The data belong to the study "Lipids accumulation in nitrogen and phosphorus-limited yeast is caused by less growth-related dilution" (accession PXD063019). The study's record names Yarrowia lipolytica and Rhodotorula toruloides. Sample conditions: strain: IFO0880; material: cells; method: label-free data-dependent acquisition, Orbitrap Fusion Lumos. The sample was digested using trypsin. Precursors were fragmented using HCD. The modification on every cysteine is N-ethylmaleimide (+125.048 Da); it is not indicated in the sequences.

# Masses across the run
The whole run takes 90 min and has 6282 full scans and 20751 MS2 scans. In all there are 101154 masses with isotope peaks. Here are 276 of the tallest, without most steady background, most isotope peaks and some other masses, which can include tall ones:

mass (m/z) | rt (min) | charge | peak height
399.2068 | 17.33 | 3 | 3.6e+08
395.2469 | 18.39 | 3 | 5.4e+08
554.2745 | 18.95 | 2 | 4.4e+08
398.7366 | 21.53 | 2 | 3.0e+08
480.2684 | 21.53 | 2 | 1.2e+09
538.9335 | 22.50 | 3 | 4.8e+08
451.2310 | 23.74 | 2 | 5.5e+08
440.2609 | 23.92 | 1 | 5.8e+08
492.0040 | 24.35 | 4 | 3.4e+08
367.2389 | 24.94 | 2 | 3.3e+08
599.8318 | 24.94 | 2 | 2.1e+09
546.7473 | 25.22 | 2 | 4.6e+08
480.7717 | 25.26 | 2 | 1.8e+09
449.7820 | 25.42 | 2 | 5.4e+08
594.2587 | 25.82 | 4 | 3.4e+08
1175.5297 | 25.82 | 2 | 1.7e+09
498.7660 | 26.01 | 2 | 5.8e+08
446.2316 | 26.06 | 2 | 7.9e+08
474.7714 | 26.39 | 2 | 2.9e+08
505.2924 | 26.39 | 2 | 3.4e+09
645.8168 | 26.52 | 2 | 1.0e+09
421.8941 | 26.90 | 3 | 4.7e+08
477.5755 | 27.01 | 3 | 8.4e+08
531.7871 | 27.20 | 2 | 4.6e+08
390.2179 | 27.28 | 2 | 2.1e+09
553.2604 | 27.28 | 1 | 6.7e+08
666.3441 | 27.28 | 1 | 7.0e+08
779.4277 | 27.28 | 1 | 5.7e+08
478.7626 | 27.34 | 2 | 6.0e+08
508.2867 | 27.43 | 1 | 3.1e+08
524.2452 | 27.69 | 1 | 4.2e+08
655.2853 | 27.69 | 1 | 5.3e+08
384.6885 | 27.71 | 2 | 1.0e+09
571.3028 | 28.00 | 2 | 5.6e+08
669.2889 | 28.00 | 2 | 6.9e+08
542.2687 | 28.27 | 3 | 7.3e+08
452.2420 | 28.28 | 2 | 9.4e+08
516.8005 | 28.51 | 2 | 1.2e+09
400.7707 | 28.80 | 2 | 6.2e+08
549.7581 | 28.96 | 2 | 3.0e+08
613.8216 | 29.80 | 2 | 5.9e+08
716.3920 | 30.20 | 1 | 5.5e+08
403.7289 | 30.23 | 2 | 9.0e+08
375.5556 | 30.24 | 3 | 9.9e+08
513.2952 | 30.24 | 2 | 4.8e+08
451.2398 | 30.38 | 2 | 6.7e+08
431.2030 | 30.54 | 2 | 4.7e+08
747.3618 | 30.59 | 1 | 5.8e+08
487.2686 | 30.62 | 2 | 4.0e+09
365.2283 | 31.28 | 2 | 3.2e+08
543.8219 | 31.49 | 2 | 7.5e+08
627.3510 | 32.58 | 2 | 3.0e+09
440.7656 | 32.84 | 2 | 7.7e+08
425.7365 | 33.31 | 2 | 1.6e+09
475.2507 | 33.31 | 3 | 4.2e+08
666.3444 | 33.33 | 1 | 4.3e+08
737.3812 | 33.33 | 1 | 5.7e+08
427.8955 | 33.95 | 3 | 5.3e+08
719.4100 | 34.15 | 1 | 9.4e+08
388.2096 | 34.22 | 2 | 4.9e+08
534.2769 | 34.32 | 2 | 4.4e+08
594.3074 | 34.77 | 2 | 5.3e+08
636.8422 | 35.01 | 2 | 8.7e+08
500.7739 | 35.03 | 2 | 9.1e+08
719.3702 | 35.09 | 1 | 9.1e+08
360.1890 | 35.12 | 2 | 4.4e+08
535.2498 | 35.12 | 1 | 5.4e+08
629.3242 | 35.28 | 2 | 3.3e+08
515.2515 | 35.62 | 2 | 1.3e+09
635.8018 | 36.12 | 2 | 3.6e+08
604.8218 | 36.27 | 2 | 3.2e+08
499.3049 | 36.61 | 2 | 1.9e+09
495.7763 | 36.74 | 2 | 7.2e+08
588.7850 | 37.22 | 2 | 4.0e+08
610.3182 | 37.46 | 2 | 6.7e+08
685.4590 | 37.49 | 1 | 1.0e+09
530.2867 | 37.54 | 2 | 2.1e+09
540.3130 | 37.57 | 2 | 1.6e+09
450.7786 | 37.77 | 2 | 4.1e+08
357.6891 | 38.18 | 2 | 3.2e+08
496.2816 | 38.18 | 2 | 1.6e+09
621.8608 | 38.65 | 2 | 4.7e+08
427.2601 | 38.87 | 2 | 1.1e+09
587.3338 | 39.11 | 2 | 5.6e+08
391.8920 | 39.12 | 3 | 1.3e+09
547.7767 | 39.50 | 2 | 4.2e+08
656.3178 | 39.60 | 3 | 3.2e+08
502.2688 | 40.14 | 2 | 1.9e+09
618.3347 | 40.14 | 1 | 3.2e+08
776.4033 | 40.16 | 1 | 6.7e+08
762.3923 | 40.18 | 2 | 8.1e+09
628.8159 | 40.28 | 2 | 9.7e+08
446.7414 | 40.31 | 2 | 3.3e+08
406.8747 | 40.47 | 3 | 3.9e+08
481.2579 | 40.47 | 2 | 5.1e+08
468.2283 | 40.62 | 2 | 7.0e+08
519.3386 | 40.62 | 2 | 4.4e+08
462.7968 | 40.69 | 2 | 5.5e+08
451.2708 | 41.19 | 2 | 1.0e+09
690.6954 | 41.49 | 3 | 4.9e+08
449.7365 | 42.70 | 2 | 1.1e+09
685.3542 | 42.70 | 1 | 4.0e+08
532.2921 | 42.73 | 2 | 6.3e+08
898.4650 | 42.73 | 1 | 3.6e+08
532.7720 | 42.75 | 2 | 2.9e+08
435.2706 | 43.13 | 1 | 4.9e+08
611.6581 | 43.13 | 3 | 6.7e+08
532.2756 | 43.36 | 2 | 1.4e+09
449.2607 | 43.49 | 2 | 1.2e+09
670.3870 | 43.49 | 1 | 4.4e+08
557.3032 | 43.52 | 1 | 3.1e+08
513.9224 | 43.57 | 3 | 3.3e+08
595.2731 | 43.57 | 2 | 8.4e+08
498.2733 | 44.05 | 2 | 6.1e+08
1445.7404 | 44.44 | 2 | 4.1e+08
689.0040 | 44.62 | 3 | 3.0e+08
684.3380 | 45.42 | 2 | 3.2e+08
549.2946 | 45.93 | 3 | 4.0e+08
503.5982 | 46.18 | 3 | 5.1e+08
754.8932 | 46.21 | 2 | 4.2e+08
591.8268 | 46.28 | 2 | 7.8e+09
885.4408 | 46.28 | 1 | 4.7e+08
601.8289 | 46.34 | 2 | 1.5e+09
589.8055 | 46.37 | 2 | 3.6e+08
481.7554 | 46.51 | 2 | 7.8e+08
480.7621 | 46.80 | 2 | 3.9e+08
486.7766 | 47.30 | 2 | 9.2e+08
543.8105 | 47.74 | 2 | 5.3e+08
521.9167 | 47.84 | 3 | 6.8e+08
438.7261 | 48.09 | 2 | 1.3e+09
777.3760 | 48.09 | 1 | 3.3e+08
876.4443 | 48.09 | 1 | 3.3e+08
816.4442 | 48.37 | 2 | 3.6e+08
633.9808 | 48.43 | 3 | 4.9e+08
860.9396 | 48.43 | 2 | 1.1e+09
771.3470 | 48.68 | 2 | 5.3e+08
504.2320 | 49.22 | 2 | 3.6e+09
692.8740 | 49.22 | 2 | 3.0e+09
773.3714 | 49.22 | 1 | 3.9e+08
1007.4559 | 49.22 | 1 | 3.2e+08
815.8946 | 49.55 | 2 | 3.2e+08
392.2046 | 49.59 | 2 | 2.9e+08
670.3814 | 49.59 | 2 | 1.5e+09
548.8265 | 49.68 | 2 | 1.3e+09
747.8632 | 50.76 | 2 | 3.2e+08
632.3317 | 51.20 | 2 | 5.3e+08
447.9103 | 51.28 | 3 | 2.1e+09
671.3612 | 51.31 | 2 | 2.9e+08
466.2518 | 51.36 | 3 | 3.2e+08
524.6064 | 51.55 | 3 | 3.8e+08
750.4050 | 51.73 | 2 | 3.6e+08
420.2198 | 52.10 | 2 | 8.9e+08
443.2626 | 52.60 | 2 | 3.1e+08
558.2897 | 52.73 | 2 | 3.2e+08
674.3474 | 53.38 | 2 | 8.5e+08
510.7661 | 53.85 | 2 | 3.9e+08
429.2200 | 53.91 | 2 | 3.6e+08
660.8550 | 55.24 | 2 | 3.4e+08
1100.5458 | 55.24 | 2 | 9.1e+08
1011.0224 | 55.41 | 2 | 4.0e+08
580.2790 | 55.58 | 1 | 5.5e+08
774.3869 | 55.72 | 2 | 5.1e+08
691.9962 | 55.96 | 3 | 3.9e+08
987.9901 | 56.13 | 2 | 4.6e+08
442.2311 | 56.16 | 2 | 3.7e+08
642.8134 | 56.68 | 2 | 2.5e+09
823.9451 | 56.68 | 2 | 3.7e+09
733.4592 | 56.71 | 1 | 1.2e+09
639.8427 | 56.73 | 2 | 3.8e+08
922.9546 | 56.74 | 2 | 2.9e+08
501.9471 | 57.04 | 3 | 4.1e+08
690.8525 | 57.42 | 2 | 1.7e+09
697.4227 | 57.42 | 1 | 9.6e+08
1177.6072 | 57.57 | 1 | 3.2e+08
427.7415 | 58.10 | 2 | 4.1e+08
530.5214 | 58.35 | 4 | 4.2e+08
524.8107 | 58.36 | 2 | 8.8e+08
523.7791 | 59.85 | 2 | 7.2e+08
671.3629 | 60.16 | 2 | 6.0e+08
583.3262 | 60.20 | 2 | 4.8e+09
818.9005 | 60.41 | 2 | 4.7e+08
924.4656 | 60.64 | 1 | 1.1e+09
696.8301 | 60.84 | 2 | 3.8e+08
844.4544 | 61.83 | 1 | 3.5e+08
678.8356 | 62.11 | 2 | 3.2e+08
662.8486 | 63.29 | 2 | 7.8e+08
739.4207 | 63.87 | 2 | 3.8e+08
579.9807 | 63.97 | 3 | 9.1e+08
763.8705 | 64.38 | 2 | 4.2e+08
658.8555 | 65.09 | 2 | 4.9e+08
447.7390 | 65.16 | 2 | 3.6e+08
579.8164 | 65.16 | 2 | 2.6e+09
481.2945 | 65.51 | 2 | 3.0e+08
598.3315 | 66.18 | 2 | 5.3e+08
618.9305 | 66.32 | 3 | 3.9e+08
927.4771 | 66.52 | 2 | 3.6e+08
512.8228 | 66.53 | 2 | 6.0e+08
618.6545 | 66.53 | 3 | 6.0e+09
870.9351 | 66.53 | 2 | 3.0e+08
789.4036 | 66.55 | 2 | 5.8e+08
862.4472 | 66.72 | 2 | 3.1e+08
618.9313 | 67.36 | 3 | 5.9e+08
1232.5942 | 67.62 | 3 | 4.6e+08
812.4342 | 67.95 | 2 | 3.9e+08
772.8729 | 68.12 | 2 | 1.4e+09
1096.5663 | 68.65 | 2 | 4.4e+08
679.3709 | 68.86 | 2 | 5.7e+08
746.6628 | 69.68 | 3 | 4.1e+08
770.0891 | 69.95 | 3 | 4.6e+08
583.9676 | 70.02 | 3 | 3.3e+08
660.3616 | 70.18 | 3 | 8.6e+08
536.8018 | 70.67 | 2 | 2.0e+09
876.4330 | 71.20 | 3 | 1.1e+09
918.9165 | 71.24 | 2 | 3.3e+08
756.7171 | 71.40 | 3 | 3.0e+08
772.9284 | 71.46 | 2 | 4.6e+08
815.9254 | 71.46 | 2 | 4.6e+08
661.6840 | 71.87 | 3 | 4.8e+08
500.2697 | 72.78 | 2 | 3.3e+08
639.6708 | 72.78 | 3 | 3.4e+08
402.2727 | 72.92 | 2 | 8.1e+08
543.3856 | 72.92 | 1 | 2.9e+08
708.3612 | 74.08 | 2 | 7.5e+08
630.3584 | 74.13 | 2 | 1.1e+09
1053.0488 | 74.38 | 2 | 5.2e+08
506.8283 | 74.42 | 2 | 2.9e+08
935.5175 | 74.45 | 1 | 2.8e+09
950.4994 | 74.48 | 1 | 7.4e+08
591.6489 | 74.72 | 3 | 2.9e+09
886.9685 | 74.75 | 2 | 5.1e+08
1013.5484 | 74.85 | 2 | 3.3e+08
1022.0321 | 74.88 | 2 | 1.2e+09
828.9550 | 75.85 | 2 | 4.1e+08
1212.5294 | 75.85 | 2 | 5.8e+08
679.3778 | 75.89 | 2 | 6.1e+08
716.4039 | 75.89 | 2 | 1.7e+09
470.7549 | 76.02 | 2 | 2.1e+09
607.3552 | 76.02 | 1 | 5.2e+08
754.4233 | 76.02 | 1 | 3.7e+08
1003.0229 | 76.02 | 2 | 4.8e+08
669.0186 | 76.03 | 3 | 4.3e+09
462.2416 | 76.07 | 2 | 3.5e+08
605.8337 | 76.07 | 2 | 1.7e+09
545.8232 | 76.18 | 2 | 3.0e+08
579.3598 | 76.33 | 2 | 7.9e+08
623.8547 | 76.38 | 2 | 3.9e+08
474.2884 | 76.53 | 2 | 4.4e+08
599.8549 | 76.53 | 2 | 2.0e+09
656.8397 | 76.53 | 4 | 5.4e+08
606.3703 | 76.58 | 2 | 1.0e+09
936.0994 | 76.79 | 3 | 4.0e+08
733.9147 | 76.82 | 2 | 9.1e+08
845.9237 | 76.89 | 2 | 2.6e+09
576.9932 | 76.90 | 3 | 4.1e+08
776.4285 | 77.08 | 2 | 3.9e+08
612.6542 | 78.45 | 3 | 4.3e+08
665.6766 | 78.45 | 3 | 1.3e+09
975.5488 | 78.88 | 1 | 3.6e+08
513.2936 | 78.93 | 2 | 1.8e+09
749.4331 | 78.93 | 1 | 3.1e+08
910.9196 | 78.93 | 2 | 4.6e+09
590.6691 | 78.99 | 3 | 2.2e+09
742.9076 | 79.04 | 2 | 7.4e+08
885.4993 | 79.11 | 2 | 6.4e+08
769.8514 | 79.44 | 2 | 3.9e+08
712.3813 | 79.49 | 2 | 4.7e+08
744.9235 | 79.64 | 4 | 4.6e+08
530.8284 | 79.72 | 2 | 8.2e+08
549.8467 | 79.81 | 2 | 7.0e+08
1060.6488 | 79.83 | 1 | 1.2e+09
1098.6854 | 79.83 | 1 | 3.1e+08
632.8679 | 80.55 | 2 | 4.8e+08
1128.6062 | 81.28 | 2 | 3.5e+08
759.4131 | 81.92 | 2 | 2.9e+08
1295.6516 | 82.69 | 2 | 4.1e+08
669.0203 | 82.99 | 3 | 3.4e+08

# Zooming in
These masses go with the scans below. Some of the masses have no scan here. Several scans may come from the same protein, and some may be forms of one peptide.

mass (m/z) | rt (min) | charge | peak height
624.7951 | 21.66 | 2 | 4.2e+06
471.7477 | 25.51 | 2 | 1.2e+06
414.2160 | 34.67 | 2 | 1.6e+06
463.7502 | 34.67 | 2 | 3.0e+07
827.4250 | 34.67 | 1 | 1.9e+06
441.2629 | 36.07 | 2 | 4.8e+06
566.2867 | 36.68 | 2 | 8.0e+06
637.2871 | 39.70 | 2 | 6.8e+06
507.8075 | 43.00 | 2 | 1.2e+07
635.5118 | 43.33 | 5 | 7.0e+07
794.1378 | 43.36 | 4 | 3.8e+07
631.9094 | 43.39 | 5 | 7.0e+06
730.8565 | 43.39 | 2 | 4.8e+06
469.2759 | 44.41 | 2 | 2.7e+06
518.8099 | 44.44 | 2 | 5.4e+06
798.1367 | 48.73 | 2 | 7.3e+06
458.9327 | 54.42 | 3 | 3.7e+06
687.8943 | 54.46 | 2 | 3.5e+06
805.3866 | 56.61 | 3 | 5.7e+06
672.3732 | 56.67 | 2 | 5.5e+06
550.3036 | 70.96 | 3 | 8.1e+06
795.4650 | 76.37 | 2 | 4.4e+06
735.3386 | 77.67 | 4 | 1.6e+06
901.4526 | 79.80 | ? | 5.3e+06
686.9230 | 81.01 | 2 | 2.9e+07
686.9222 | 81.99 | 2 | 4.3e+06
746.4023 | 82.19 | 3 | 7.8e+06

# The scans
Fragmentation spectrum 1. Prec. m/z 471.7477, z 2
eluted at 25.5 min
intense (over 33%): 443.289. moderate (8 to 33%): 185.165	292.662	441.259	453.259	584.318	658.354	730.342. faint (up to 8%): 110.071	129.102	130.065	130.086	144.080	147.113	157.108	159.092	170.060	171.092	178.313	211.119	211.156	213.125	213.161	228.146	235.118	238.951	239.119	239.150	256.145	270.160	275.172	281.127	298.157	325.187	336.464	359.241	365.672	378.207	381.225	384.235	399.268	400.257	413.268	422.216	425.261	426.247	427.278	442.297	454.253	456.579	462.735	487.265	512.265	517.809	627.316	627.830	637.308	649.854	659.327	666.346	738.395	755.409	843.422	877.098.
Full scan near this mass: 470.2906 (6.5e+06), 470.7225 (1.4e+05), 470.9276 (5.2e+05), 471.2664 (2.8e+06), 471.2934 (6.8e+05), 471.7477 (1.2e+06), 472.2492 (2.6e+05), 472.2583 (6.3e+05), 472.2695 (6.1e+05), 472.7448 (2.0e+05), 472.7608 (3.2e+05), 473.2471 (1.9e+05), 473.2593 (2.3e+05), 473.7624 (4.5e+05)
Peaks accounted for:
y1	147.11
y3	381.23
y4	512.27
y6	730.34
y6^2+	365.67
y7	843.42
y7^2+	422.22
b2	213.16
b6	659.33
y1-H2O	129.10
y1-NH3	130.09
a2	185.17
imm. H	110.07
Peptide candidates:
* VLAM[Oxidation]MPHK: 0.95
* VLAMM[Oxidation]PHK: 0.05
These differ only in where the modification sits.
Protein: Phosphoribosylformylglycinamidine synthase (FGENESH: predicted gene_6.483, A0A0K3CGM3)

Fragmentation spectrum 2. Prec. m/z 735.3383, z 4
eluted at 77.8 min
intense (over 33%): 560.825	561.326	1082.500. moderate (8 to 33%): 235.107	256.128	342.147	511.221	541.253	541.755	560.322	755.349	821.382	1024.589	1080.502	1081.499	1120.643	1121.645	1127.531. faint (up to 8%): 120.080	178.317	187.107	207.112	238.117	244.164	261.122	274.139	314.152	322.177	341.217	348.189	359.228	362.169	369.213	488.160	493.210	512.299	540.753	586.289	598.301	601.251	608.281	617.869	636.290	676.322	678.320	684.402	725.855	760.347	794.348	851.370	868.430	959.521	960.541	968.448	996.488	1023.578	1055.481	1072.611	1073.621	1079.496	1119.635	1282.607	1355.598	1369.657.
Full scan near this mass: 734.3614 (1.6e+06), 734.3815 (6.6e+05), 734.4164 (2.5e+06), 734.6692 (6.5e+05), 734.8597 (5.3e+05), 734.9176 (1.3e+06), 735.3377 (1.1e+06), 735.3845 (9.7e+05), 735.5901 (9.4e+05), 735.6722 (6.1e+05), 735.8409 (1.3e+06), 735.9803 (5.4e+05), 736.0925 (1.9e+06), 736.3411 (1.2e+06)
Peaks accounted for: none made
Peptide candidates: no peptide assigned

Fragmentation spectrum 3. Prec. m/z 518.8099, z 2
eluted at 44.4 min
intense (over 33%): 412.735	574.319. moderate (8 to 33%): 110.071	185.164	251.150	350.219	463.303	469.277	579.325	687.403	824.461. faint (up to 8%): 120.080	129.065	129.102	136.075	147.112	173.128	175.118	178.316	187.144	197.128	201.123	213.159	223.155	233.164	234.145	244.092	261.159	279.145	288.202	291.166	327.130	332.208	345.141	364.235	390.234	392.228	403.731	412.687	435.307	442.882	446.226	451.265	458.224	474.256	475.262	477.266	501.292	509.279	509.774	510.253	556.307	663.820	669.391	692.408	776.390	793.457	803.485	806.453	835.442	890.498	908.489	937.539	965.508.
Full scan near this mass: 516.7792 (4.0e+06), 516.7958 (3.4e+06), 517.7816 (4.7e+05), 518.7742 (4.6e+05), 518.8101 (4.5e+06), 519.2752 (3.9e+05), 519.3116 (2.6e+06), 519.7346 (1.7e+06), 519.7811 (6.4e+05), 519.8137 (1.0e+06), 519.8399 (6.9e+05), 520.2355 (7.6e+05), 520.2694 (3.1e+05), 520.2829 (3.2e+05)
Peaks accounted for:
y1	147.11
y2	234.15
y3	291.17
y4	390.23
y5	477.27
y6	574.32
y7	687.40
y8	824.46
y8^2+	412.74
y9	937.54
y9^2+	469.28
b2	213.16
b3	350.22
b4	463.30
y1-H2O	129.10
y6-H2O	556.31
y7-H2O	669.39
y8-H2O	806.45
y8-H2O^2+	403.73
b3-H2O	332.21
a2	185.16
a4	435.31
internal-LH-CO	223.16
internal-LH	251.15
internal-LHL	364.24
imm. H	110.07
Peptide candidates:
* VLHLPSVGSK: 0.99
Protein: Phosphoribosylformylglycinamidine synthase (FGENESH: predicted gene_6.483, A0A0K3CGM3)
Probable second peptide in the scan: AGDTLQYLR (2+), giving b2 129.07, y1 175.12, b3 244.09, y2 288.20, b4 345.14, y3 451.27, b5 458.22, y4 579.33, y5 692.41, y6 793.46, y7 908.49, y8 965.51

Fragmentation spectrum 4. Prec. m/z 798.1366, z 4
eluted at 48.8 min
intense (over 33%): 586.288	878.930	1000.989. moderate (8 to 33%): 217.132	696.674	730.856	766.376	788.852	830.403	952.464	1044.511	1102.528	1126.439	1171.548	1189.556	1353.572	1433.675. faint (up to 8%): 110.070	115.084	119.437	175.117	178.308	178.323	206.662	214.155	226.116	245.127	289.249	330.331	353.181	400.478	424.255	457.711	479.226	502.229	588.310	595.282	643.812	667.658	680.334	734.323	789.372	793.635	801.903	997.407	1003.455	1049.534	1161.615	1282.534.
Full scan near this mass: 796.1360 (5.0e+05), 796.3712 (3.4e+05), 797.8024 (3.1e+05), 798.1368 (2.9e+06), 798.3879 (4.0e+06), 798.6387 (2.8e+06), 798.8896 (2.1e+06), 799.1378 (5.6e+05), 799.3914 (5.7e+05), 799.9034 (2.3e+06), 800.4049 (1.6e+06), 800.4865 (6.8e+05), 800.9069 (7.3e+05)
Peaks accounted for:
y1	175.12
y6	588.31
y14^2+	680.33
y15^2+	730.86
y16^2+	766.38
y17^2+	801.90
y18^2+	830.40
y19^2+	878.93
y19^3+	586.29
y20^2+	952.46
y21^2+	1000.99
y21^3+	667.66
y22^2+	1044.51
y22^3+	696.67
b6	734.32
b9	1003.46
b9^2+	502.23
b10	1102.53
b11	1189.56
b11^2+	595.28
b12^2+	643.81
b13	1433.68
b8-H2O^2+	457.71
b11-H2O	1171.55
p-H2O^4+	793.64
internal-PF-CO	217.13
internal-PGA	226.12
internal-PF	245.13
imm. H	110.07
Peptide candidates:
* VETH[Oxidation]NHPTAVSPFPGAATGSGGEIRDEGAVGR: 0.20
* VETHNH[Oxidation]PTAVSPFPGAATGSGGEIRDEGAVGR: 0.20
These differ only in where the modification sits.
Protein: Phosphoribosylformylglycinamidine synthase (FGENESH: predicted gene_6.483, A0A0K3CGM3), if the peptide is right

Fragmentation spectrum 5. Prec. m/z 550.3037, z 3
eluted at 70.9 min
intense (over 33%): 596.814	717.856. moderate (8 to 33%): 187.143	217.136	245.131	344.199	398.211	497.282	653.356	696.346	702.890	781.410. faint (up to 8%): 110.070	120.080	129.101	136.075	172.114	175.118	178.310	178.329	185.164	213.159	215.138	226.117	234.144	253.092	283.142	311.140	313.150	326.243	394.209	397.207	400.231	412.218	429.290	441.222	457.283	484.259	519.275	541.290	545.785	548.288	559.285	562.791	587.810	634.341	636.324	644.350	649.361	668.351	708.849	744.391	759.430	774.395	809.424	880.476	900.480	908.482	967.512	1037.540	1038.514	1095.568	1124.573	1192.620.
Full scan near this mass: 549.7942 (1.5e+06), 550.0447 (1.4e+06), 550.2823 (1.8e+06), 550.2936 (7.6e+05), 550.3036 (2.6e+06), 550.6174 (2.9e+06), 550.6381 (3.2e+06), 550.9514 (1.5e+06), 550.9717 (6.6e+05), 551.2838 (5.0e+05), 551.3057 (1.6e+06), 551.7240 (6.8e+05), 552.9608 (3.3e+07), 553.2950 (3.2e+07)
Peaks accounted for:
y1	175.12
y3	400.23
y4	497.28
y5	634.34
y6	781.41
y7	880.48
y8	967.51
y8^2+	484.26
y10	1095.57
y10^2+	548.29
y11	1192.62
y11^2+	596.81
y12^2+	653.36
y13^2+	702.89
y14^2+	759.43
b2	245.13
b3	344.20
b4	457.28
y11-H2O^2+	587.81
y12-H2O^2+	644.35
a2	217.14
a4	429.29
internal-LV-CO	185.16
internal-LV	213.16
internal-PQ	226.12
internal-PGAS	313.15
internal-LVL	326.24
internal-PGASV	412.22
internal-PGASVF	559.29
imm. H	110.07
imm. F	120.08
Peptide candidates:
* MLVLPGASVFHPPQR: 0.99
Protein: Phosphoribosylformylglycinamidine synthase (FGENESH: predicted gene_6.483, A0A0K3CGM3)

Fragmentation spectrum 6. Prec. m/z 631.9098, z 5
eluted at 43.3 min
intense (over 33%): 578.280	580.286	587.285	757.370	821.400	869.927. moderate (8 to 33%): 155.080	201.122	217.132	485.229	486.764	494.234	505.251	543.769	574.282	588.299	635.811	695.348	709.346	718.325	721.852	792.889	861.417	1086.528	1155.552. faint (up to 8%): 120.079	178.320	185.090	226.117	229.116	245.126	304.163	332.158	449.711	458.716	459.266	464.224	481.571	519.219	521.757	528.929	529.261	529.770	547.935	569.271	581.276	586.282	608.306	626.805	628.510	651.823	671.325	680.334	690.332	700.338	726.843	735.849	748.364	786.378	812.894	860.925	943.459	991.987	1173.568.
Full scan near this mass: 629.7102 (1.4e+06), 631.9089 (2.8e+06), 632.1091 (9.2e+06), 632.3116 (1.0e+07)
Peaks accounted for:
y5	459.27
y9^2+	486.76
y12^2+	608.31
y13^2+	651.82
y14^2+	680.33
y15^2+	721.85
y15^3+	481.57
y16^2+	757.37
y16^3+	505.25
y17^2+	792.89
y17^3+	528.93
y18^2+	821.40
y18^3+	547.94
y19^2+	869.93
y19^3+	580.29
y20^2+	943.46
y21^2+	991.99
b2	229.12
b6	718.33
b8^2+	458.72
b9^2+	494.23
b10	1086.53
b10^2+	543.77
b11	1173.57
b11^2+	587.29
b12^2+	635.81
b13^2+	709.35
b15^2+	786.38
y14-H2O^2+	671.33
y16-H2O^2+	748.36
y19-H2O^2+	860.93
y19-NH3^2+	861.42
b8-H2O^2+	449.71
b9-H2O^2+	485.23
b11-H2O	1155.55
b11-H2O^2+	578.28
b12-H2O^2+	626.81
b13-H2O^2+	700.34
b16-H2O^2+	812.89
a2	201.12
a6	690.33
p-NH3^5+	628.51
internal-PG	155.08
internal-SP	185.09
internal-PF-CO	217.13
internal-PGA	226.12
internal-PF	245.13
internal-SPF	332.16
imm. F	120.08
y17^3+ iso1	529.26
Peptide candidates:
* VETHNHPTAVSPFPGAAT[Dehydrated]GSGGEIRDEGAVGR: 0.85
Protein: Phosphoribosylformylglycinamidine synthase (FGENESH: predicted gene_6.483, A0A0K3CGM3)

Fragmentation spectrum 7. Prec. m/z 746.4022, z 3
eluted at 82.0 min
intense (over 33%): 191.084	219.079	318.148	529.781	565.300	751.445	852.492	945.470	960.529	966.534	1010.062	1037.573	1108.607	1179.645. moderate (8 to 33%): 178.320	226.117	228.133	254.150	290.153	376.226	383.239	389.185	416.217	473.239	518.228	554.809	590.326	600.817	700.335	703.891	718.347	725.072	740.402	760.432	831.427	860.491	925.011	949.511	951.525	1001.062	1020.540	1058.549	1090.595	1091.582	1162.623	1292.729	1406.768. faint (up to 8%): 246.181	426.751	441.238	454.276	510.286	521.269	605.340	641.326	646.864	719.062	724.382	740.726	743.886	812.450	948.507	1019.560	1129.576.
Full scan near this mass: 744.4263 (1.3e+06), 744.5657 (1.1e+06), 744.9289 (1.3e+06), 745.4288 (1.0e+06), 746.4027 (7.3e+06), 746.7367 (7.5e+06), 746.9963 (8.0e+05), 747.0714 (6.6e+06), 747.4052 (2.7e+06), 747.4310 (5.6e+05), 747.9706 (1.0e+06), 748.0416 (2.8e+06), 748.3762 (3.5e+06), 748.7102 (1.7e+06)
Peaks accounted for:
y2	246.18
y3	383.24
y4	454.28
y7	751.45
y7^2+	376.23
y8	852.49
y8^2+	426.75
y9	966.53
y10	1037.57
y11	1108.61
y11^2+	554.81
y12	1179.65
y12^2+	590.33
y13	1292.73
y13^2+	646.86
y14	1406.77
y14^2+	703.89
y15^2+	760.43
y17^2+	860.49
y18^2+	925.01
y19^2+	960.53
y20^2+	1010.06
b2	219.08
b3	318.15
b4	389.19
b5	518.23
b7	718.35
b8	831.43
b9	945.47
b10	1058.55
y9-NH3	949.51
y10-H2O	1019.56
y10-NH3	1020.54
y10-H2O^2+	510.29
y11-H2O	1090.60
y11-NH3	1091.58
y12-NH3	1162.62
y19-H2O^2+	951.53
y20-H2O^2+	1001.06
b3-CH4SO	254.15
b7-H2O	700.34
a2	191.08
a3	290.15
p-CH4SO^3+	725.07
p-H2O^3+	740.40
p-NH3^3+	740.73
internal-LN	228.13
internal-PSLAHV	605.34
Peptide candidates:
* M[Oxidation]AVAESLLNLAAANTPSLAHVK: 0.99
Protein: Phosphoribosylformylglycinamidine synthase (FGENESH: predicted gene_6.483, A0A0K3CGM3)

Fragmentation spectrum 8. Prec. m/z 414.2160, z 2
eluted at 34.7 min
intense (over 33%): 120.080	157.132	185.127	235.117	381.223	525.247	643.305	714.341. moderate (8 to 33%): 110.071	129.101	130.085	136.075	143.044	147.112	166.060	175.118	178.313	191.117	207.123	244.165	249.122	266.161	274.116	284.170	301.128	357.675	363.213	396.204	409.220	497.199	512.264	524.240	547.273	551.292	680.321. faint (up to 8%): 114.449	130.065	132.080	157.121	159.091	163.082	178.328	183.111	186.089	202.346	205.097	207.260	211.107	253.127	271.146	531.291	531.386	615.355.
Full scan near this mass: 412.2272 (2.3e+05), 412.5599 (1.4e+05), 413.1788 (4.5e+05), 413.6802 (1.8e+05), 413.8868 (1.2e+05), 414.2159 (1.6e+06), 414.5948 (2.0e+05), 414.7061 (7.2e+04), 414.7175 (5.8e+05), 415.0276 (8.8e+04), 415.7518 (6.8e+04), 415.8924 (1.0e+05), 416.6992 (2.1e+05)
Against scan 1, the neutral mass is about 115.06 Da lighter. The peaks in common include scan 1's y1, y3 and y4.
Peaks accounted for:
y1	147.11
y2	284.17
y3	381.22
y4	512.26
y5	643.31
y6	714.34
y6^2+	357.68
b2	185.13
y1-H2O	129.10
y1-NH3	130.09
y2-H2O	266.16
y3-H2O	363.21
a2	157.13
internal-PH-CO	207.12
internal-PH	235.12
internal-MMPH	497.20
imm. H	110.07
Peptide candidates:
* LAMMPHK: 0.99
Protein: Phosphoribosylformylglycinamidine synthase (FGENESH: predicted gene_6.483, A0A0K3CGM3)

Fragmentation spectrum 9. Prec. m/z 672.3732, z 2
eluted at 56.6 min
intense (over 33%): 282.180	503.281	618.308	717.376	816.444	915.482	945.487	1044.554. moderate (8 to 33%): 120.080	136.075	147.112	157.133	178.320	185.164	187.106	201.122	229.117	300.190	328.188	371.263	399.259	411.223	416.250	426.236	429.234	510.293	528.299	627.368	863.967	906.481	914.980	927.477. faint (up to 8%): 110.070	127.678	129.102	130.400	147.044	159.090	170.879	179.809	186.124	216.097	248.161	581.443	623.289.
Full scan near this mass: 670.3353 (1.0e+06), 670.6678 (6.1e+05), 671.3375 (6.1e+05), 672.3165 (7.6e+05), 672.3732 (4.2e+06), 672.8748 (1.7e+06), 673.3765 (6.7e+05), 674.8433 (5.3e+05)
Peaks accounted for:
y1	147.11
y2	248.16
y4	416.25
y5	503.28
y6	618.31
y7	717.38
y8	816.44
y9	945.49
y10	1044.55
b2	187.11
b3	300.19
b4	399.26
b5	528.30
b6	627.37
y1-H2O	129.10
y9-H2O	927.48
b3-H2O	282.18
b5-H2O	510.29
a4	371.26
internal-SL	201.12
internal-VE	229.12
internal-VEV	328.19
internal-SLVE	429.23
Peptide candidates:
* VSLVEVVDSPATK: 0.99
Protein: Phosphoribosylformylglycinamidine synthase (FGENESH: predicted gene_6.483, A0A0K3CGM3)

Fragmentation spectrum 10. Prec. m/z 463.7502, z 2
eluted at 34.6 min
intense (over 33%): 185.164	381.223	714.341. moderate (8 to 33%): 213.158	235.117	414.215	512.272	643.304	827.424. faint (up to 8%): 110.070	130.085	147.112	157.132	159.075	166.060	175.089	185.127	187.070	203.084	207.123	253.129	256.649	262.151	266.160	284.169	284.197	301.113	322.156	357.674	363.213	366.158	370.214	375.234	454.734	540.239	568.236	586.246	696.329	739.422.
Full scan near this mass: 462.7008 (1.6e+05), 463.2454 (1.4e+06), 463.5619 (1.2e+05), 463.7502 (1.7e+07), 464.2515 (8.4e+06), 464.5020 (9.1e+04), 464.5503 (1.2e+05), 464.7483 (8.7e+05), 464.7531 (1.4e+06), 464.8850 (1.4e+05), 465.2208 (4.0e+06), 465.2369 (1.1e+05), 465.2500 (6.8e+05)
Against scan 1, this peptide measures about 16.00 Da lighter. The peaks in common include scan 1's b2, y1 and y3. Shifted by that mass, divided by the ion's charge: scan 1's y6 to 714.34, y6^2+ to 357.67, y7 to 827.42, y7^2+ to 414.22.
Peaks accounted for:
y1	147.11
y2	284.17
y3	381.22
y5	643.30
y5^2+	322.16
y6	714.34
y6^2+	357.67
y7	827.42
y7^2+	414.22
b2	213.16
b3	284.20
y1-NH3	130.09
y2-H2O	266.16
y3-H2O	363.21
a2	185.16
internal-LA-CO	157.13
internal-AM-CO	175.09
internal-LA	185.13
internal-AM	203.08
internal-PH-CO	207.12
internal-PH	235.12
internal-MPH	366.16
imm. H	110.07
Peptide candidates:
* VLAMMPHK: 0.99
Protein: Phosphoribosylformylglycinamidine synthase (FGENESH: predicted gene_6.483, A0A0K3CGM3)

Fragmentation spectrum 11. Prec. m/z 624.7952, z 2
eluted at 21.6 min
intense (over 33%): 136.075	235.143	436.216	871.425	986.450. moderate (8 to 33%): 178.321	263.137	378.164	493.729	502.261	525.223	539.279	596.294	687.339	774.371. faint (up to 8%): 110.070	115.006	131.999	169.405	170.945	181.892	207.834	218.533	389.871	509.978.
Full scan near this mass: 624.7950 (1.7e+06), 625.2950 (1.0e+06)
Peaks accounted for:
y4	502.26
y6	687.34
y7	774.37
y8	871.43
y8^2+	436.22
y9	986.45
y9^2+	493.73
b2	263.14
b3	378.16
a2	235.14
imm. Y	136.08
Peptide candidates:
* YVDPSGQPTER: 0.99
Protein: Phosphoribosylformylglycinamidine synthase (FGENESH: predicted gene_6.483, A0A0K3CGM3)

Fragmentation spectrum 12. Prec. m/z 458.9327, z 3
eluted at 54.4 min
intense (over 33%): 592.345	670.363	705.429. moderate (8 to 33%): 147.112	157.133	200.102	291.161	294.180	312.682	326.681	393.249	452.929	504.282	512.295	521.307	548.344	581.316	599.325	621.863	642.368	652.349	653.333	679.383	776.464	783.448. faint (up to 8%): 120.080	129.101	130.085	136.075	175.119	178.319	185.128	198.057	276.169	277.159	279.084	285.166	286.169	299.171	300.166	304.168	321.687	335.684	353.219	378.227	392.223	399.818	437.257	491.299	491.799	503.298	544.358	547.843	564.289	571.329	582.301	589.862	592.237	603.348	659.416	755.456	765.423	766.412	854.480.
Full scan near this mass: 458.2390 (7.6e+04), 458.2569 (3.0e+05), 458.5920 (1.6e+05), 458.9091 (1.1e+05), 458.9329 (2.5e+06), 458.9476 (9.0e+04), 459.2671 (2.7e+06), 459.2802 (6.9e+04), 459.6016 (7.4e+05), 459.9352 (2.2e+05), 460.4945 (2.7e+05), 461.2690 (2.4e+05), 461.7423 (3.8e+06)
Peaks accounted for:
y1	147.11
y2	294.18
y3	393.25
y4	521.31
y5	592.35
y6	705.43
y6^2+	353.22
y7	776.46
b2	285.17
b5	512.30
b6	599.33
b6^2+	300.17
b7	670.36
b7^2+	335.68
b8	783.45
b8^2+	392.22
b9	854.48
y1-H2O	129.10
y1-NH3	130.09
y2-H2O	276.17
y4-H2O	503.30
y4-NH3	504.28
b4-H2O	437.26
b6-H2O	581.32
b6-NH3	582.30
b6-H2O^2+	291.16
b7-H2O	652.35
b7-NH3	653.33
b7-H2O^2+	326.68
b8-NH3	766.41
a6	571.33
a7	642.37
a8	755.46
p-H2O^3+	452.93
internal-AL-CO	157.13
internal-AL	185.13
internal-AQ	200.10
internal-AQV	299.17
imm. F	120.08
Peptide candidates:
* QRLGGSALAQVFK: 0.99
Protein: Phosphoribosylformylglycinamidine synthase (FGENESH: predicted gene_6.483, A0A0K3CGM3)

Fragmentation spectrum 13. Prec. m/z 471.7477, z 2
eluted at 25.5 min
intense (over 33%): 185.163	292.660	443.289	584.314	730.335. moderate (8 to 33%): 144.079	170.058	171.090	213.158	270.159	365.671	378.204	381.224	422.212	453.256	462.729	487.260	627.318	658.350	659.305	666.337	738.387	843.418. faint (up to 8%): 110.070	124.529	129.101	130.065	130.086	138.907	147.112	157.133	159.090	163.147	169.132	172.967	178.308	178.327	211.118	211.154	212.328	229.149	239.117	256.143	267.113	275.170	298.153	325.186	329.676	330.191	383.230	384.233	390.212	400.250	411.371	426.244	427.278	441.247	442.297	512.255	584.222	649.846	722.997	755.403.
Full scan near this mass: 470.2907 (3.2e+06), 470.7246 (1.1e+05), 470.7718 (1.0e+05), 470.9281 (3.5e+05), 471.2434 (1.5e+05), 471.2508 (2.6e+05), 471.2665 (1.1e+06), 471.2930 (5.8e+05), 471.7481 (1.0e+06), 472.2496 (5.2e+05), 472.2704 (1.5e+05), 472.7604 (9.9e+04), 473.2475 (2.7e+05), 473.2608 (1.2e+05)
The same precursor as scan 1 and at about the same time. The peaks in common include scan 1's b2, y1, y3, y4, y6, y6^2+, y7 and y7^2+.
Peaks accounted for:
y1	147.11
y3	381.22
y4	512.26
y5	659.31
y6	730.34
y6^2+	365.67
y7	843.42
y7^2+	422.21
b2	213.16
y1-H2O	129.10
y1-NH3	130.09
y6-CH4SO	666.34
y7-CH4SO^2+	390.21
a2	185.16
imm. H	110.07
Peptide candidates:
* VLAM[Oxidation]MPHK: 0.85
* VLAMM[Oxidation]PHK: 0.15
These differ only in where the modification sits.
Protein: Phosphoribosylformylglycinamidine synthase (FGENESH: predicted gene_6.483, A0A0K3CGM3)

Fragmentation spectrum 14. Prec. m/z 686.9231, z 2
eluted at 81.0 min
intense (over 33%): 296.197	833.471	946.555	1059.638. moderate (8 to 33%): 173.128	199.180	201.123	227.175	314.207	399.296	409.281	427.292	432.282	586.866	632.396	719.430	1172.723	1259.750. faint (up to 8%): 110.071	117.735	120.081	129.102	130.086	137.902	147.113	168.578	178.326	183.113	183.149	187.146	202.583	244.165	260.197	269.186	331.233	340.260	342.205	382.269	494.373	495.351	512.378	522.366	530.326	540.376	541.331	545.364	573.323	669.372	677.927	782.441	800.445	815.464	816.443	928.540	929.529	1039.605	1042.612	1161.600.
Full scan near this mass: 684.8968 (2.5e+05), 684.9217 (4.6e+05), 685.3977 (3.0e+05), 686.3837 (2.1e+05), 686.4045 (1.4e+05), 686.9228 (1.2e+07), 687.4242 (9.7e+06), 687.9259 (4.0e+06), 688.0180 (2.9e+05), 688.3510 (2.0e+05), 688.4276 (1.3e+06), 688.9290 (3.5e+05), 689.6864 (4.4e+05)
Peaks accounted for:
y1	147.11
y2	260.20
y3	331.23
y4	432.28
y5	545.36
y6	632.40
y7	719.43
y8	833.47
y9	946.56
y10	1059.64
y10^2+	530.33
y11	1172.72
y11^2+	586.87
y12	1259.75
b2	201.12
b3	314.21
b4	427.29
b5	540.38
b10	1042.61
y1-H2O	129.10
y1-NH3	130.09
y8-H2O	815.46
y8-NH3	816.44
y9-H2O	928.54
y9-NH3	929.53
b2-H2O	183.11
b3-H2O	296.20
b4-H2O	409.28
b5-H2O	522.37
a2	173.13
a4	399.30
a5	512.38
internal-IL-CO	199.18
internal-IL	227.18
internal-ILL	340.26
Peptide candidates:
* LSILLNSSLTALK: 0.99
Protein: peptidylprolyl isomerase (FGENESH: predicted gene_1.61, A0A0K3C6W1)

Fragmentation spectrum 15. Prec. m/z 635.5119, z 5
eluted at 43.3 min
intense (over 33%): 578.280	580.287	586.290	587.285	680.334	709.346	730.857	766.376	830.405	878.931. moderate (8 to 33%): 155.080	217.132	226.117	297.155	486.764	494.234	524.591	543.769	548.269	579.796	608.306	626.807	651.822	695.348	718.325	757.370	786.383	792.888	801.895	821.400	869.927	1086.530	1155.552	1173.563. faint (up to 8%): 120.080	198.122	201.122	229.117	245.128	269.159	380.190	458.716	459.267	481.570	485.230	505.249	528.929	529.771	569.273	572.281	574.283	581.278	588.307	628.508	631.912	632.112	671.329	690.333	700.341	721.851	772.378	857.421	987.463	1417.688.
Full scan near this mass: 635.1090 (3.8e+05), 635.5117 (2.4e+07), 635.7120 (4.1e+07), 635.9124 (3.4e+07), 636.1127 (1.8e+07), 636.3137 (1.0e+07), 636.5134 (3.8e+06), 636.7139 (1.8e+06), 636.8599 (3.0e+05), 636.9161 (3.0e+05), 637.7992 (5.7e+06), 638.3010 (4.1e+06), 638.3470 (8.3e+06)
Against scan 6, the neutral mass is about 18.01 Da heavier. The peaks in common include scan 6's b11^2+, b13^2+, b15^2+, y5, y9^2+, y12^2+, y13^2+ and y14^2+. Shifted by that mass, divided by the ion's charge: scan 6's y15^2+ to 730.86, y16^2+ to 766.38, y17^2+ to 801.90, y18^2+ to 830.41, y19^2+ to 878.93.
Peaks accounted for:
y5	459.27
y6	588.31
y9^2+	486.76
y11^2+	579.80
y12^2+	608.31
y13^2+	651.82
y14^2+	680.33
y15^2+	730.86
y16^2+	766.38
y17^2+	801.90
y18^2+	830.41
y19^2+	878.93
y19^3+	586.29
b2	229.12
b6	718.33
b8^2+	458.72
b9	987.46
b9^2+	494.23
b10	1086.53
b10^2+	543.77
b11	1173.56
b11^2+	587.29
b13	1417.69
b13^2+	709.35
b15^2+	786.38
b15^3+	524.59
b16^3+	548.27
b17^2+	857.42
b24^3+	772.38
y14-H2O^2+	671.33
y15-H2O^2+	721.85
y16-H2O^2+	757.37
y17-H2O^2+	792.89
y18-H2O^2+	821.40
y19-H2O^2+	869.93
b9-H2O^2+	485.23
b11-H2O	1155.55
b11-H2O^2+	578.28
b12-H2O^2+	626.81
b13-H2O^2+	700.34
a2	201.12
a6	690.33
p-H2O^5+	631.91
p-NH3^5+	632.11
internal-PG	155.08
internal-PF-CO	217.13
internal-PGA	226.12
internal-PF	245.13
internal-PGAA	297.16
imm. F	120.08
Peptide candidates:
* VETHNHPTAVSPFPGAATGSGGEIRDEGAVGR: 0.99
Protein: Phosphoribosylformylglycinamidine synthase (FGENESH: predicted gene_6.483, A0A0K3CGM3)

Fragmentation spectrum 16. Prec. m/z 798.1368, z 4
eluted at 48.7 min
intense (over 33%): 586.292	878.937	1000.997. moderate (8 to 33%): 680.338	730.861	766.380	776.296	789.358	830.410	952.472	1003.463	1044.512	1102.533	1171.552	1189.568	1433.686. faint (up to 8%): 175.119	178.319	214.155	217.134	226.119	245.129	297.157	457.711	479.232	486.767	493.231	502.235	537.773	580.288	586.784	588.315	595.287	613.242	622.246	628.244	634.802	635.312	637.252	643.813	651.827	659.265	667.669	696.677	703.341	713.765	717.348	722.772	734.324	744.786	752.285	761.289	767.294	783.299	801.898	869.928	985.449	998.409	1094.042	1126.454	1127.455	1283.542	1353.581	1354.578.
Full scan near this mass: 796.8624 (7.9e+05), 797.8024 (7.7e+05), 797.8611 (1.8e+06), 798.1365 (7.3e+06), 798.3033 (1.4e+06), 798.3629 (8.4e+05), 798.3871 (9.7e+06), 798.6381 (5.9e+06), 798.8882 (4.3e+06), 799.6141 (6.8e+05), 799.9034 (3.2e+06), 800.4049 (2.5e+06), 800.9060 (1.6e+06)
Peaks accounted for:
y1	175.12
y6	588.32
y7	703.34
y9^2+	486.77
y13^2+	651.83
y14^2+	680.34
y15^2+	730.86
y16^2+	766.38
y17^2+	801.90
y18^2+	830.41
y19^2+	878.94
y19^3+	586.29
y20^2+	952.47
y20^3+	635.31
y21^2+	1001.00
y21^3+	667.67
y22^2+	1044.51
y22^3+	696.68
y23^2+	1094.04
b6	734.32
b9	1003.46
b9^2+	502.24
b10	1102.53
b11	1189.57
b11^2+	595.29
b12^2+	643.81
b13	1433.69
b13^2+	717.35
y19-H2O^2+	869.93
b8-H2O^2+	457.71
b9-H2O	985.45
b9-H2O^2+	493.23
b11-H2O	1171.55
b12-H2O^2+	634.80
internal-PF-CO	217.13
internal-PGA	226.12
internal-PF	245.13
internal-PGAA	297.16
Peptide candidates:
* VETH[Oxidation]NHPTAVSPFPGAATGSGGEIRDEGAVGR: 0.35
* VETHNH[Oxidation]PTAVSPFPGAATGSGGEIRDEGAVGR: 0.35
These differ only in where the modification sits.
Protein: Phosphoribosylformylglycinamidine synthase (FGENESH: predicted gene_6.483, A0A0K3CGM3), if the peptide is right

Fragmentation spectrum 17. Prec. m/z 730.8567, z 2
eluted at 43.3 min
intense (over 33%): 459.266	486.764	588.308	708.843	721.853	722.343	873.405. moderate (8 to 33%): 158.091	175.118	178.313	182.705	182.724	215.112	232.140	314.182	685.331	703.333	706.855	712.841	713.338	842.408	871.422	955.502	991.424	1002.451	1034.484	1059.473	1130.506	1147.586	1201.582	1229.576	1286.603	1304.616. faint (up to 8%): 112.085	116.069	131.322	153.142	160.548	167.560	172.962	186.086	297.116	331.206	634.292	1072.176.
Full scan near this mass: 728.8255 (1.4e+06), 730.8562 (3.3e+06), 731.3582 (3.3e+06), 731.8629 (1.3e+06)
Compared with scan 15, the neutral mass is about 1712.82 Da lighter. The peaks in common include scan 15's y5, y6 and y9^2+.
Peaks accounted for:
y1	175.12
y2	232.14
y3	331.21
y5	459.27
y6	588.31
y7	703.33
y9^2+	486.76
b9	873.41
b10	1002.45
b11	1059.47
b12	1130.51
b13	1229.58
b14	1286.60
y1-NH3	158.09
y2-NH3	215.11
y3-NH3	314.18
y7-H2O	685.33
y8-NH3	842.41
y9-NH3	955.50
a13	1201.58
p-H2O^2+	721.85
p-NH3^2+	722.34
imm. R-NH3	112.09
Peptide candidates:
* TGSGGEIRDEGAVGR: 0.99
Protein: Phosphoribosylformylglycinamidine synthase (FGENESH: predicted gene_6.483, A0A0K3CGM3)

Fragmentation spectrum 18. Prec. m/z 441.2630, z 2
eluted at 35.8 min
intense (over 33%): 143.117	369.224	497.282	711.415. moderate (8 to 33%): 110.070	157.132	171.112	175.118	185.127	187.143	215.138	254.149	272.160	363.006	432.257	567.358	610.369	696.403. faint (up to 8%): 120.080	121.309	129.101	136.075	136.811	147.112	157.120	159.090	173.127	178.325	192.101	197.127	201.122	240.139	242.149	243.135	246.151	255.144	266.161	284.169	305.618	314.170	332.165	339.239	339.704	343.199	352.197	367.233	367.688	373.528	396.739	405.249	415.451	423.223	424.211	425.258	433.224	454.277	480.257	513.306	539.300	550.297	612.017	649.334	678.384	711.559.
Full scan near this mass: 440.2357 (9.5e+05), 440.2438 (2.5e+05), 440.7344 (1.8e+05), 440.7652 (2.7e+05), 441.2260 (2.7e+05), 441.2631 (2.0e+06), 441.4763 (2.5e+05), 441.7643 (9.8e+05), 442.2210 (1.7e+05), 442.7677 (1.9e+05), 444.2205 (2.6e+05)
Peaks accounted for:
y1	175.12
y3	369.22
y4	497.28
y5	610.37
y6	711.42
b2	171.11
b3	272.16
b5	513.31
y2-NH3	255.14
y3-NH3	352.20
y4-NH3	480.26
y7-H2O^2+	396.74
b3-H2O	254.15
b4-H2O	367.23
a2	143.12
p-H2O^2+	432.26
internal-VT-CO	173.13
internal-TL-CO	187.14
internal-TL-H2O	197.13
internal-VT	201.12
internal-TL	215.14
internal-LQ	242.15
internal-TLQ	343.20
Peptide candidates:
* AVTLQPPR: 0.85
Protein: Phosphoribosylformylglycinamidine synthase (FGENESH: predicted gene_6.483, A0A0K3CGM3)

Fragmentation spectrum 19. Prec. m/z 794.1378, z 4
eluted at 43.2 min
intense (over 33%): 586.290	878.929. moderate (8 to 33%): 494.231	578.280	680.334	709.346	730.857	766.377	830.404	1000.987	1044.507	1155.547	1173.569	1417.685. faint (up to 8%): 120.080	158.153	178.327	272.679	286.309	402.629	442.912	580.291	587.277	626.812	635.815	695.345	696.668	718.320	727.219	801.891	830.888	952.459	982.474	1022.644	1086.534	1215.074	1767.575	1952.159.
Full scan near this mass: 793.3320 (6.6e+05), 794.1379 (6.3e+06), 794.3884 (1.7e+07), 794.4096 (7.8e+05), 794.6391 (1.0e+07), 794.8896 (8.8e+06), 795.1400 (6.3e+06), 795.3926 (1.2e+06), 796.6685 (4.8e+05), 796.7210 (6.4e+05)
Same neutral mass as scan 15, at another charge and at about the same time. Shared peaks include scan 15's b13^2+, y14^2+, y15^2+, y16^2+, y17^2+, y18^2+, y19^2+ and y19^3+.
Peaks accounted for:
y14^2+	680.33
y15^2+	730.86
y16^2+	766.38
y17^2+	801.89
y18^2+	830.40
y19^2+	878.93
y19^3+	586.29
y20^2+	952.46
y21^2+	1000.99
y22^2+	1044.51
y22^3+	696.67
y30^3+	982.47
b6	718.32
b9^2+	494.23
b10	1086.53
b11	1173.57
b11^2+	587.28
b12^2+	635.82
b13	1417.69
b13^2+	709.35
b11-H2O	1155.55
b11-H2O^2+	578.28
b12-H2O^2+	626.81
imm. F	120.08
Peptide candidates:
* VETHNHPTAVSPFPGAATGSGGEIRDEGAVGR: 0.90
Protein: Phosphoribosylformylglycinamidine synthase (FGENESH: predicted gene_6.483, A0A0K3CGM3)

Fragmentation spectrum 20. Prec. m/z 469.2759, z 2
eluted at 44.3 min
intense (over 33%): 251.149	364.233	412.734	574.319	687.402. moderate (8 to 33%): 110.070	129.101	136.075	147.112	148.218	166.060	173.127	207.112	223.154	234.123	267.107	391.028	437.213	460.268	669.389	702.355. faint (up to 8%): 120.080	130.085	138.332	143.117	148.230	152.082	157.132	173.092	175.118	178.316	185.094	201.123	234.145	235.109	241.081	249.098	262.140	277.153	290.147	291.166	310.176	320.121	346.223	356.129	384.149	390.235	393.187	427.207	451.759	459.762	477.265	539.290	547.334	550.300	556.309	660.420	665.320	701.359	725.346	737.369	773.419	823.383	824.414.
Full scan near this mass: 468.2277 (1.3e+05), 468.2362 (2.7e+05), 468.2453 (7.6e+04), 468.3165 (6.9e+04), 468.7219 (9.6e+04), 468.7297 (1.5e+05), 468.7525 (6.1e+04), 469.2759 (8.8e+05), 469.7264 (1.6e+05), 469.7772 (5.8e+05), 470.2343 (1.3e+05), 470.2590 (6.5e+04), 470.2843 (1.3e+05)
Relative to scan 3, this peptide measures about 99.07 Da lighter. The peaks in common include scan 3's y1, y2, y3, y4, y5, y6, y7 and y8^2+. Moved by the same mass: scan 3's b3 to 251.15 (b2 here), b4 to 364.23 (b3 here).
Peaks accounted for:
y1	147.11
y2	234.15
y3	291.17
y4	390.24
y5	477.27
y6	574.32
y7	687.40
y8^2+	412.73
b2	251.15
b3	364.23
y1-H2O	129.10
y1-NH3	130.09
y6-H2O	556.31
y7-H2O	669.39
b3-H2O	346.22
b8-H2O	773.42
a2	223.15
p-H2O^2+	460.27
internal-PS	185.09
imm. H	110.07
Peptide candidates:
* LHLPSVGSK: 0.99
Protein: Phosphoribosylformylglycinamidine synthase (FGENESH: predicted gene_6.483, A0A0K3CGM3)

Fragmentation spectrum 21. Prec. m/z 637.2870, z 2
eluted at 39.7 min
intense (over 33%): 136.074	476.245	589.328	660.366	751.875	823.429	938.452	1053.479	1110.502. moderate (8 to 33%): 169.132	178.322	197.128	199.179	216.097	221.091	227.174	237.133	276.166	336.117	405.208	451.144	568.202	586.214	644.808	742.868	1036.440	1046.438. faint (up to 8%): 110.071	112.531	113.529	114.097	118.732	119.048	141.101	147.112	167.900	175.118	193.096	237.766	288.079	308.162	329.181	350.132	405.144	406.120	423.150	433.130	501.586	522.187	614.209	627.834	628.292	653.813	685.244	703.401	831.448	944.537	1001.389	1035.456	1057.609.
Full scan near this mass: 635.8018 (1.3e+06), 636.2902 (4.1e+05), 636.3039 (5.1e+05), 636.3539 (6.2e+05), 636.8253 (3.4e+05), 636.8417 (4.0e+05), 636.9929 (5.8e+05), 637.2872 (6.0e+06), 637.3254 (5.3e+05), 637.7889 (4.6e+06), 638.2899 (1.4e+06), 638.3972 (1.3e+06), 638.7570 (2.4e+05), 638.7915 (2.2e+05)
Peaks accounted for:
y1	175.12
y2	276.17
y3	405.21
y4	476.25
y5	589.33
y6	660.37
y7	823.43
y8	938.45
y9	1053.48
y10	1110.50
b2	221.09
b3	336.12
b4	451.14
b5	614.21
b6	685.24
b4-H2O	433.13
a2	193.10
a4	423.15
a5	586.21
internal-GDD	288.08
internal-DYA	350.13
imm. Y	136.07
Peptide candidates:
* YGDDYALAETR: 0.99
Protein: Phosphoribosylformylglycinamidine synthase (FGENESH: predicted gene_6.483, A0A0K3CGM3)

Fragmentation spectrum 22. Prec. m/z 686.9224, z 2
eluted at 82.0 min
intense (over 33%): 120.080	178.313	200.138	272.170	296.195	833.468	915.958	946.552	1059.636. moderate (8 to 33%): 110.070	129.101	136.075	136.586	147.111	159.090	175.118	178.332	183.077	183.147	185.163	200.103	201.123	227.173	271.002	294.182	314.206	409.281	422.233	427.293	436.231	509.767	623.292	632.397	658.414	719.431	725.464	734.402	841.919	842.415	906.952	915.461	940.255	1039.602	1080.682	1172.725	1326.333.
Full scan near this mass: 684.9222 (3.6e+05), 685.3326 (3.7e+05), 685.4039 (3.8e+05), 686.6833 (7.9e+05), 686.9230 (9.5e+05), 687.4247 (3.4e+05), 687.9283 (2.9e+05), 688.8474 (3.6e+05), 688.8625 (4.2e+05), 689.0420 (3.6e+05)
The same precursor as scan 14. Recurring here: scan 14's b4, y1, y6, y7, y8, y9, y10 and y11.
Peaks accounted for:
y1	147.11
y6	632.40
y7	719.43
y8	833.47
y9	946.55
y10	1059.64
y11	1172.73
b2	201.12
b3	314.21
b4	427.29
y1-H2O	129.10
b3-H2O	296.20
b4-H2O	409.28
Peptide candidates:
* LSILLNSSLTALK: 0.99
Protein: peptidylprolyl isomerase (FGENESH: predicted gene_1.61, A0A0K3C6W1)

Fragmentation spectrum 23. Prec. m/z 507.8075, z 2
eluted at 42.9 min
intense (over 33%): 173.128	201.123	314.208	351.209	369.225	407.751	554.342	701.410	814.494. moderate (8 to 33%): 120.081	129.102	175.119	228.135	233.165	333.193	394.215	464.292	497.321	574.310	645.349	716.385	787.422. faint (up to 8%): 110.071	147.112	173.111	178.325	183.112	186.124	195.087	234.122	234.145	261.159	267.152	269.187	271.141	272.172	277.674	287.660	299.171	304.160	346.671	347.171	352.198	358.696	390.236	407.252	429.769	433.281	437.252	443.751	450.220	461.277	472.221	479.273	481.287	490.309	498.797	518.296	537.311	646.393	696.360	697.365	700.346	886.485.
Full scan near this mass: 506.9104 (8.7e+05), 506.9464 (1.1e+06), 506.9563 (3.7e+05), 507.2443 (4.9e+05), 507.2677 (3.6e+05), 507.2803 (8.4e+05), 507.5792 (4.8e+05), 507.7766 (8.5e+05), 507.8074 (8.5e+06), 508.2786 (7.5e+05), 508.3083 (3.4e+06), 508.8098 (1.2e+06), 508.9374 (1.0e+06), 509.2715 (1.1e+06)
Peaks accounted for:
y1	175.12
y2	272.17
y3	369.23
y4	497.32
y5	554.34
y5^2+	277.67
y6	701.41
y6^2+	351.21
y7	814.49
y7^2+	407.75
y8^2+	464.29
b2	201.12
b3	314.21
b4	461.28
b5	518.30
b6	646.39
y3-NH3	352.20
y5-NH3	537.31
b2-H2O	183.11
a2	173.13
a4	433.28
internal-GK	186.12
internal-LF-CO	233.17
internal-LF	261.16
internal-FGK	333.19
imm. F	120.08
Peptide candidates:
* SLLFGKPPR: 0.99
Protein: Phosphoribosylformylglycinamidine synthase (FGENESH: predicted gene_6.483, A0A0K3CGM3)

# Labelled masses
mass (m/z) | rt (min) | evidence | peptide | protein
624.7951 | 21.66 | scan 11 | YVDPSGQPTER | Phosphoribosylformylglycinamidine synthase (A0A0K3CGM3)
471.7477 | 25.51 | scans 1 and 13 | VLAM[Oxidation]MPHK (site uncertain) | Phosphoribosylformylglycinamidine synthase (A0A0K3CGM3)
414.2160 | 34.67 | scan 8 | LAMMPHK | Phosphoribosylformylglycinamidine synthase (A0A0K3CGM3)
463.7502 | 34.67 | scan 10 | VLAMMPHK | Phosphoribosylformylglycinamidine synthase (A0A0K3CGM3)
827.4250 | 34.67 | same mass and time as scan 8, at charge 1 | LAMMPHK | Phosphoribosylformylglycinamidine synthase (A0A0K3CGM3)
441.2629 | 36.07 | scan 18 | AVTLQPPR | Phosphoribosylformylglycinamidine synthase (A0A0K3CGM3)
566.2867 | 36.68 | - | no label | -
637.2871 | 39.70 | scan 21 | YGDDYALAETR | Phosphoribosylformylglycinamidine synthase (A0A0K3CGM3)
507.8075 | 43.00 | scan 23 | SLLFGKPPR | Phosphoribosylformylglycinamidine synthase (A0A0K3CGM3)
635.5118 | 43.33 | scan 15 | VETHNHPTAVSPFPGAATGSGGEIRDEGAVGR | Phosphoribosylformylglycinamidine synthase (A0A0K3CGM3)
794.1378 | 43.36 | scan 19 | VETHNHPTAVSPFPGAATGSGGEIRDEGAVGR | Phosphoribosylformylglycinamidine synthase (A0A0K3CGM3)
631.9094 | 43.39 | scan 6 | VETHNHPTAVSPFPGAAT[Dehydrated]GSGGEIRDEGAVGR | Phosphoribosylformylglycinamidine synthase (A0A0K3CGM3)
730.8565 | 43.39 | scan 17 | TGSGGEIRDEGAVGR | Phosphoribosylformylglycinamidine synthase (A0A0K3CGM3)
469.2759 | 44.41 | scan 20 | LHLPSVGSK | Phosphoribosylformylglycinamidine synthase (A0A0K3CGM3)
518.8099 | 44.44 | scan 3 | VLHLPSVGSK | Phosphoribosylformylglycinamidine synthase (A0A0K3CGM3)
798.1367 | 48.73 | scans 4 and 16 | VETH[Oxidation]NHPTAVSPFPGAATGSGGEIRDEGAVGR (only a guess) | Phosphoribosylformylglycinamidine synthase (A0A0K3CGM3), if the peptide is right
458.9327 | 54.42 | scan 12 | QRLGGSALAQVFK | Phosphoribosylformylglycinamidine synthase (A0A0K3CGM3)
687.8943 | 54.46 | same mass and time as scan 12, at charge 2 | QRLGGSALAQVFK | Phosphoribosylformylglycinamidine synthase (A0A0K3CGM3)
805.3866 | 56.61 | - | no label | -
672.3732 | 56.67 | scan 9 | VSLVEVVDSPATK | Phosphoribosylformylglycinamidine synthase (A0A0K3CGM3)
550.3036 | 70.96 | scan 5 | MLVLPGASVFHPPQR | Phosphoribosylformylglycinamidine synthase (A0A0K3CGM3)
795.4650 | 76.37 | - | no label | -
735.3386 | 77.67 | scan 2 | no label | -
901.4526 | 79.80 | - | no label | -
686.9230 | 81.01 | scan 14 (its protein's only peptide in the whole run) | LSILLNSSLTALK | peptidylprolyl isomerase (A0A0K3C6W1) (rests on one peptide)
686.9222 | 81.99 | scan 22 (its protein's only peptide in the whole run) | LSILLNSSLTALK | peptidylprolyl isomerase (A0A0K3C6W1) (rests on one peptide)
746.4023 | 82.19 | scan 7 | M[Oxidation]AVAESLLNLAAANTPSLAHVK | Phosphoribosylformylglycinamidine synthase (A0A0K3CGM3)

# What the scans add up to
- Scans 1, 3, 5, 6, 7, 8, 9, 10, 11, 12, 13, 15, 17, 18, 19, 20, 21 and 23: 14 peptides of Phosphoribosylformylglycinamidine synthase (FGENESH: predicted gene_6.483, A0A0K3CGM3). These scans cover residues 1-15, 68-78, 326-357, 641-649, 654-661, 689-698, 765-786, 892-904, 1238-1250, 1293-1303 and 1325-1332 of its 1370 residues. Scans 4 and 16 may belong here too.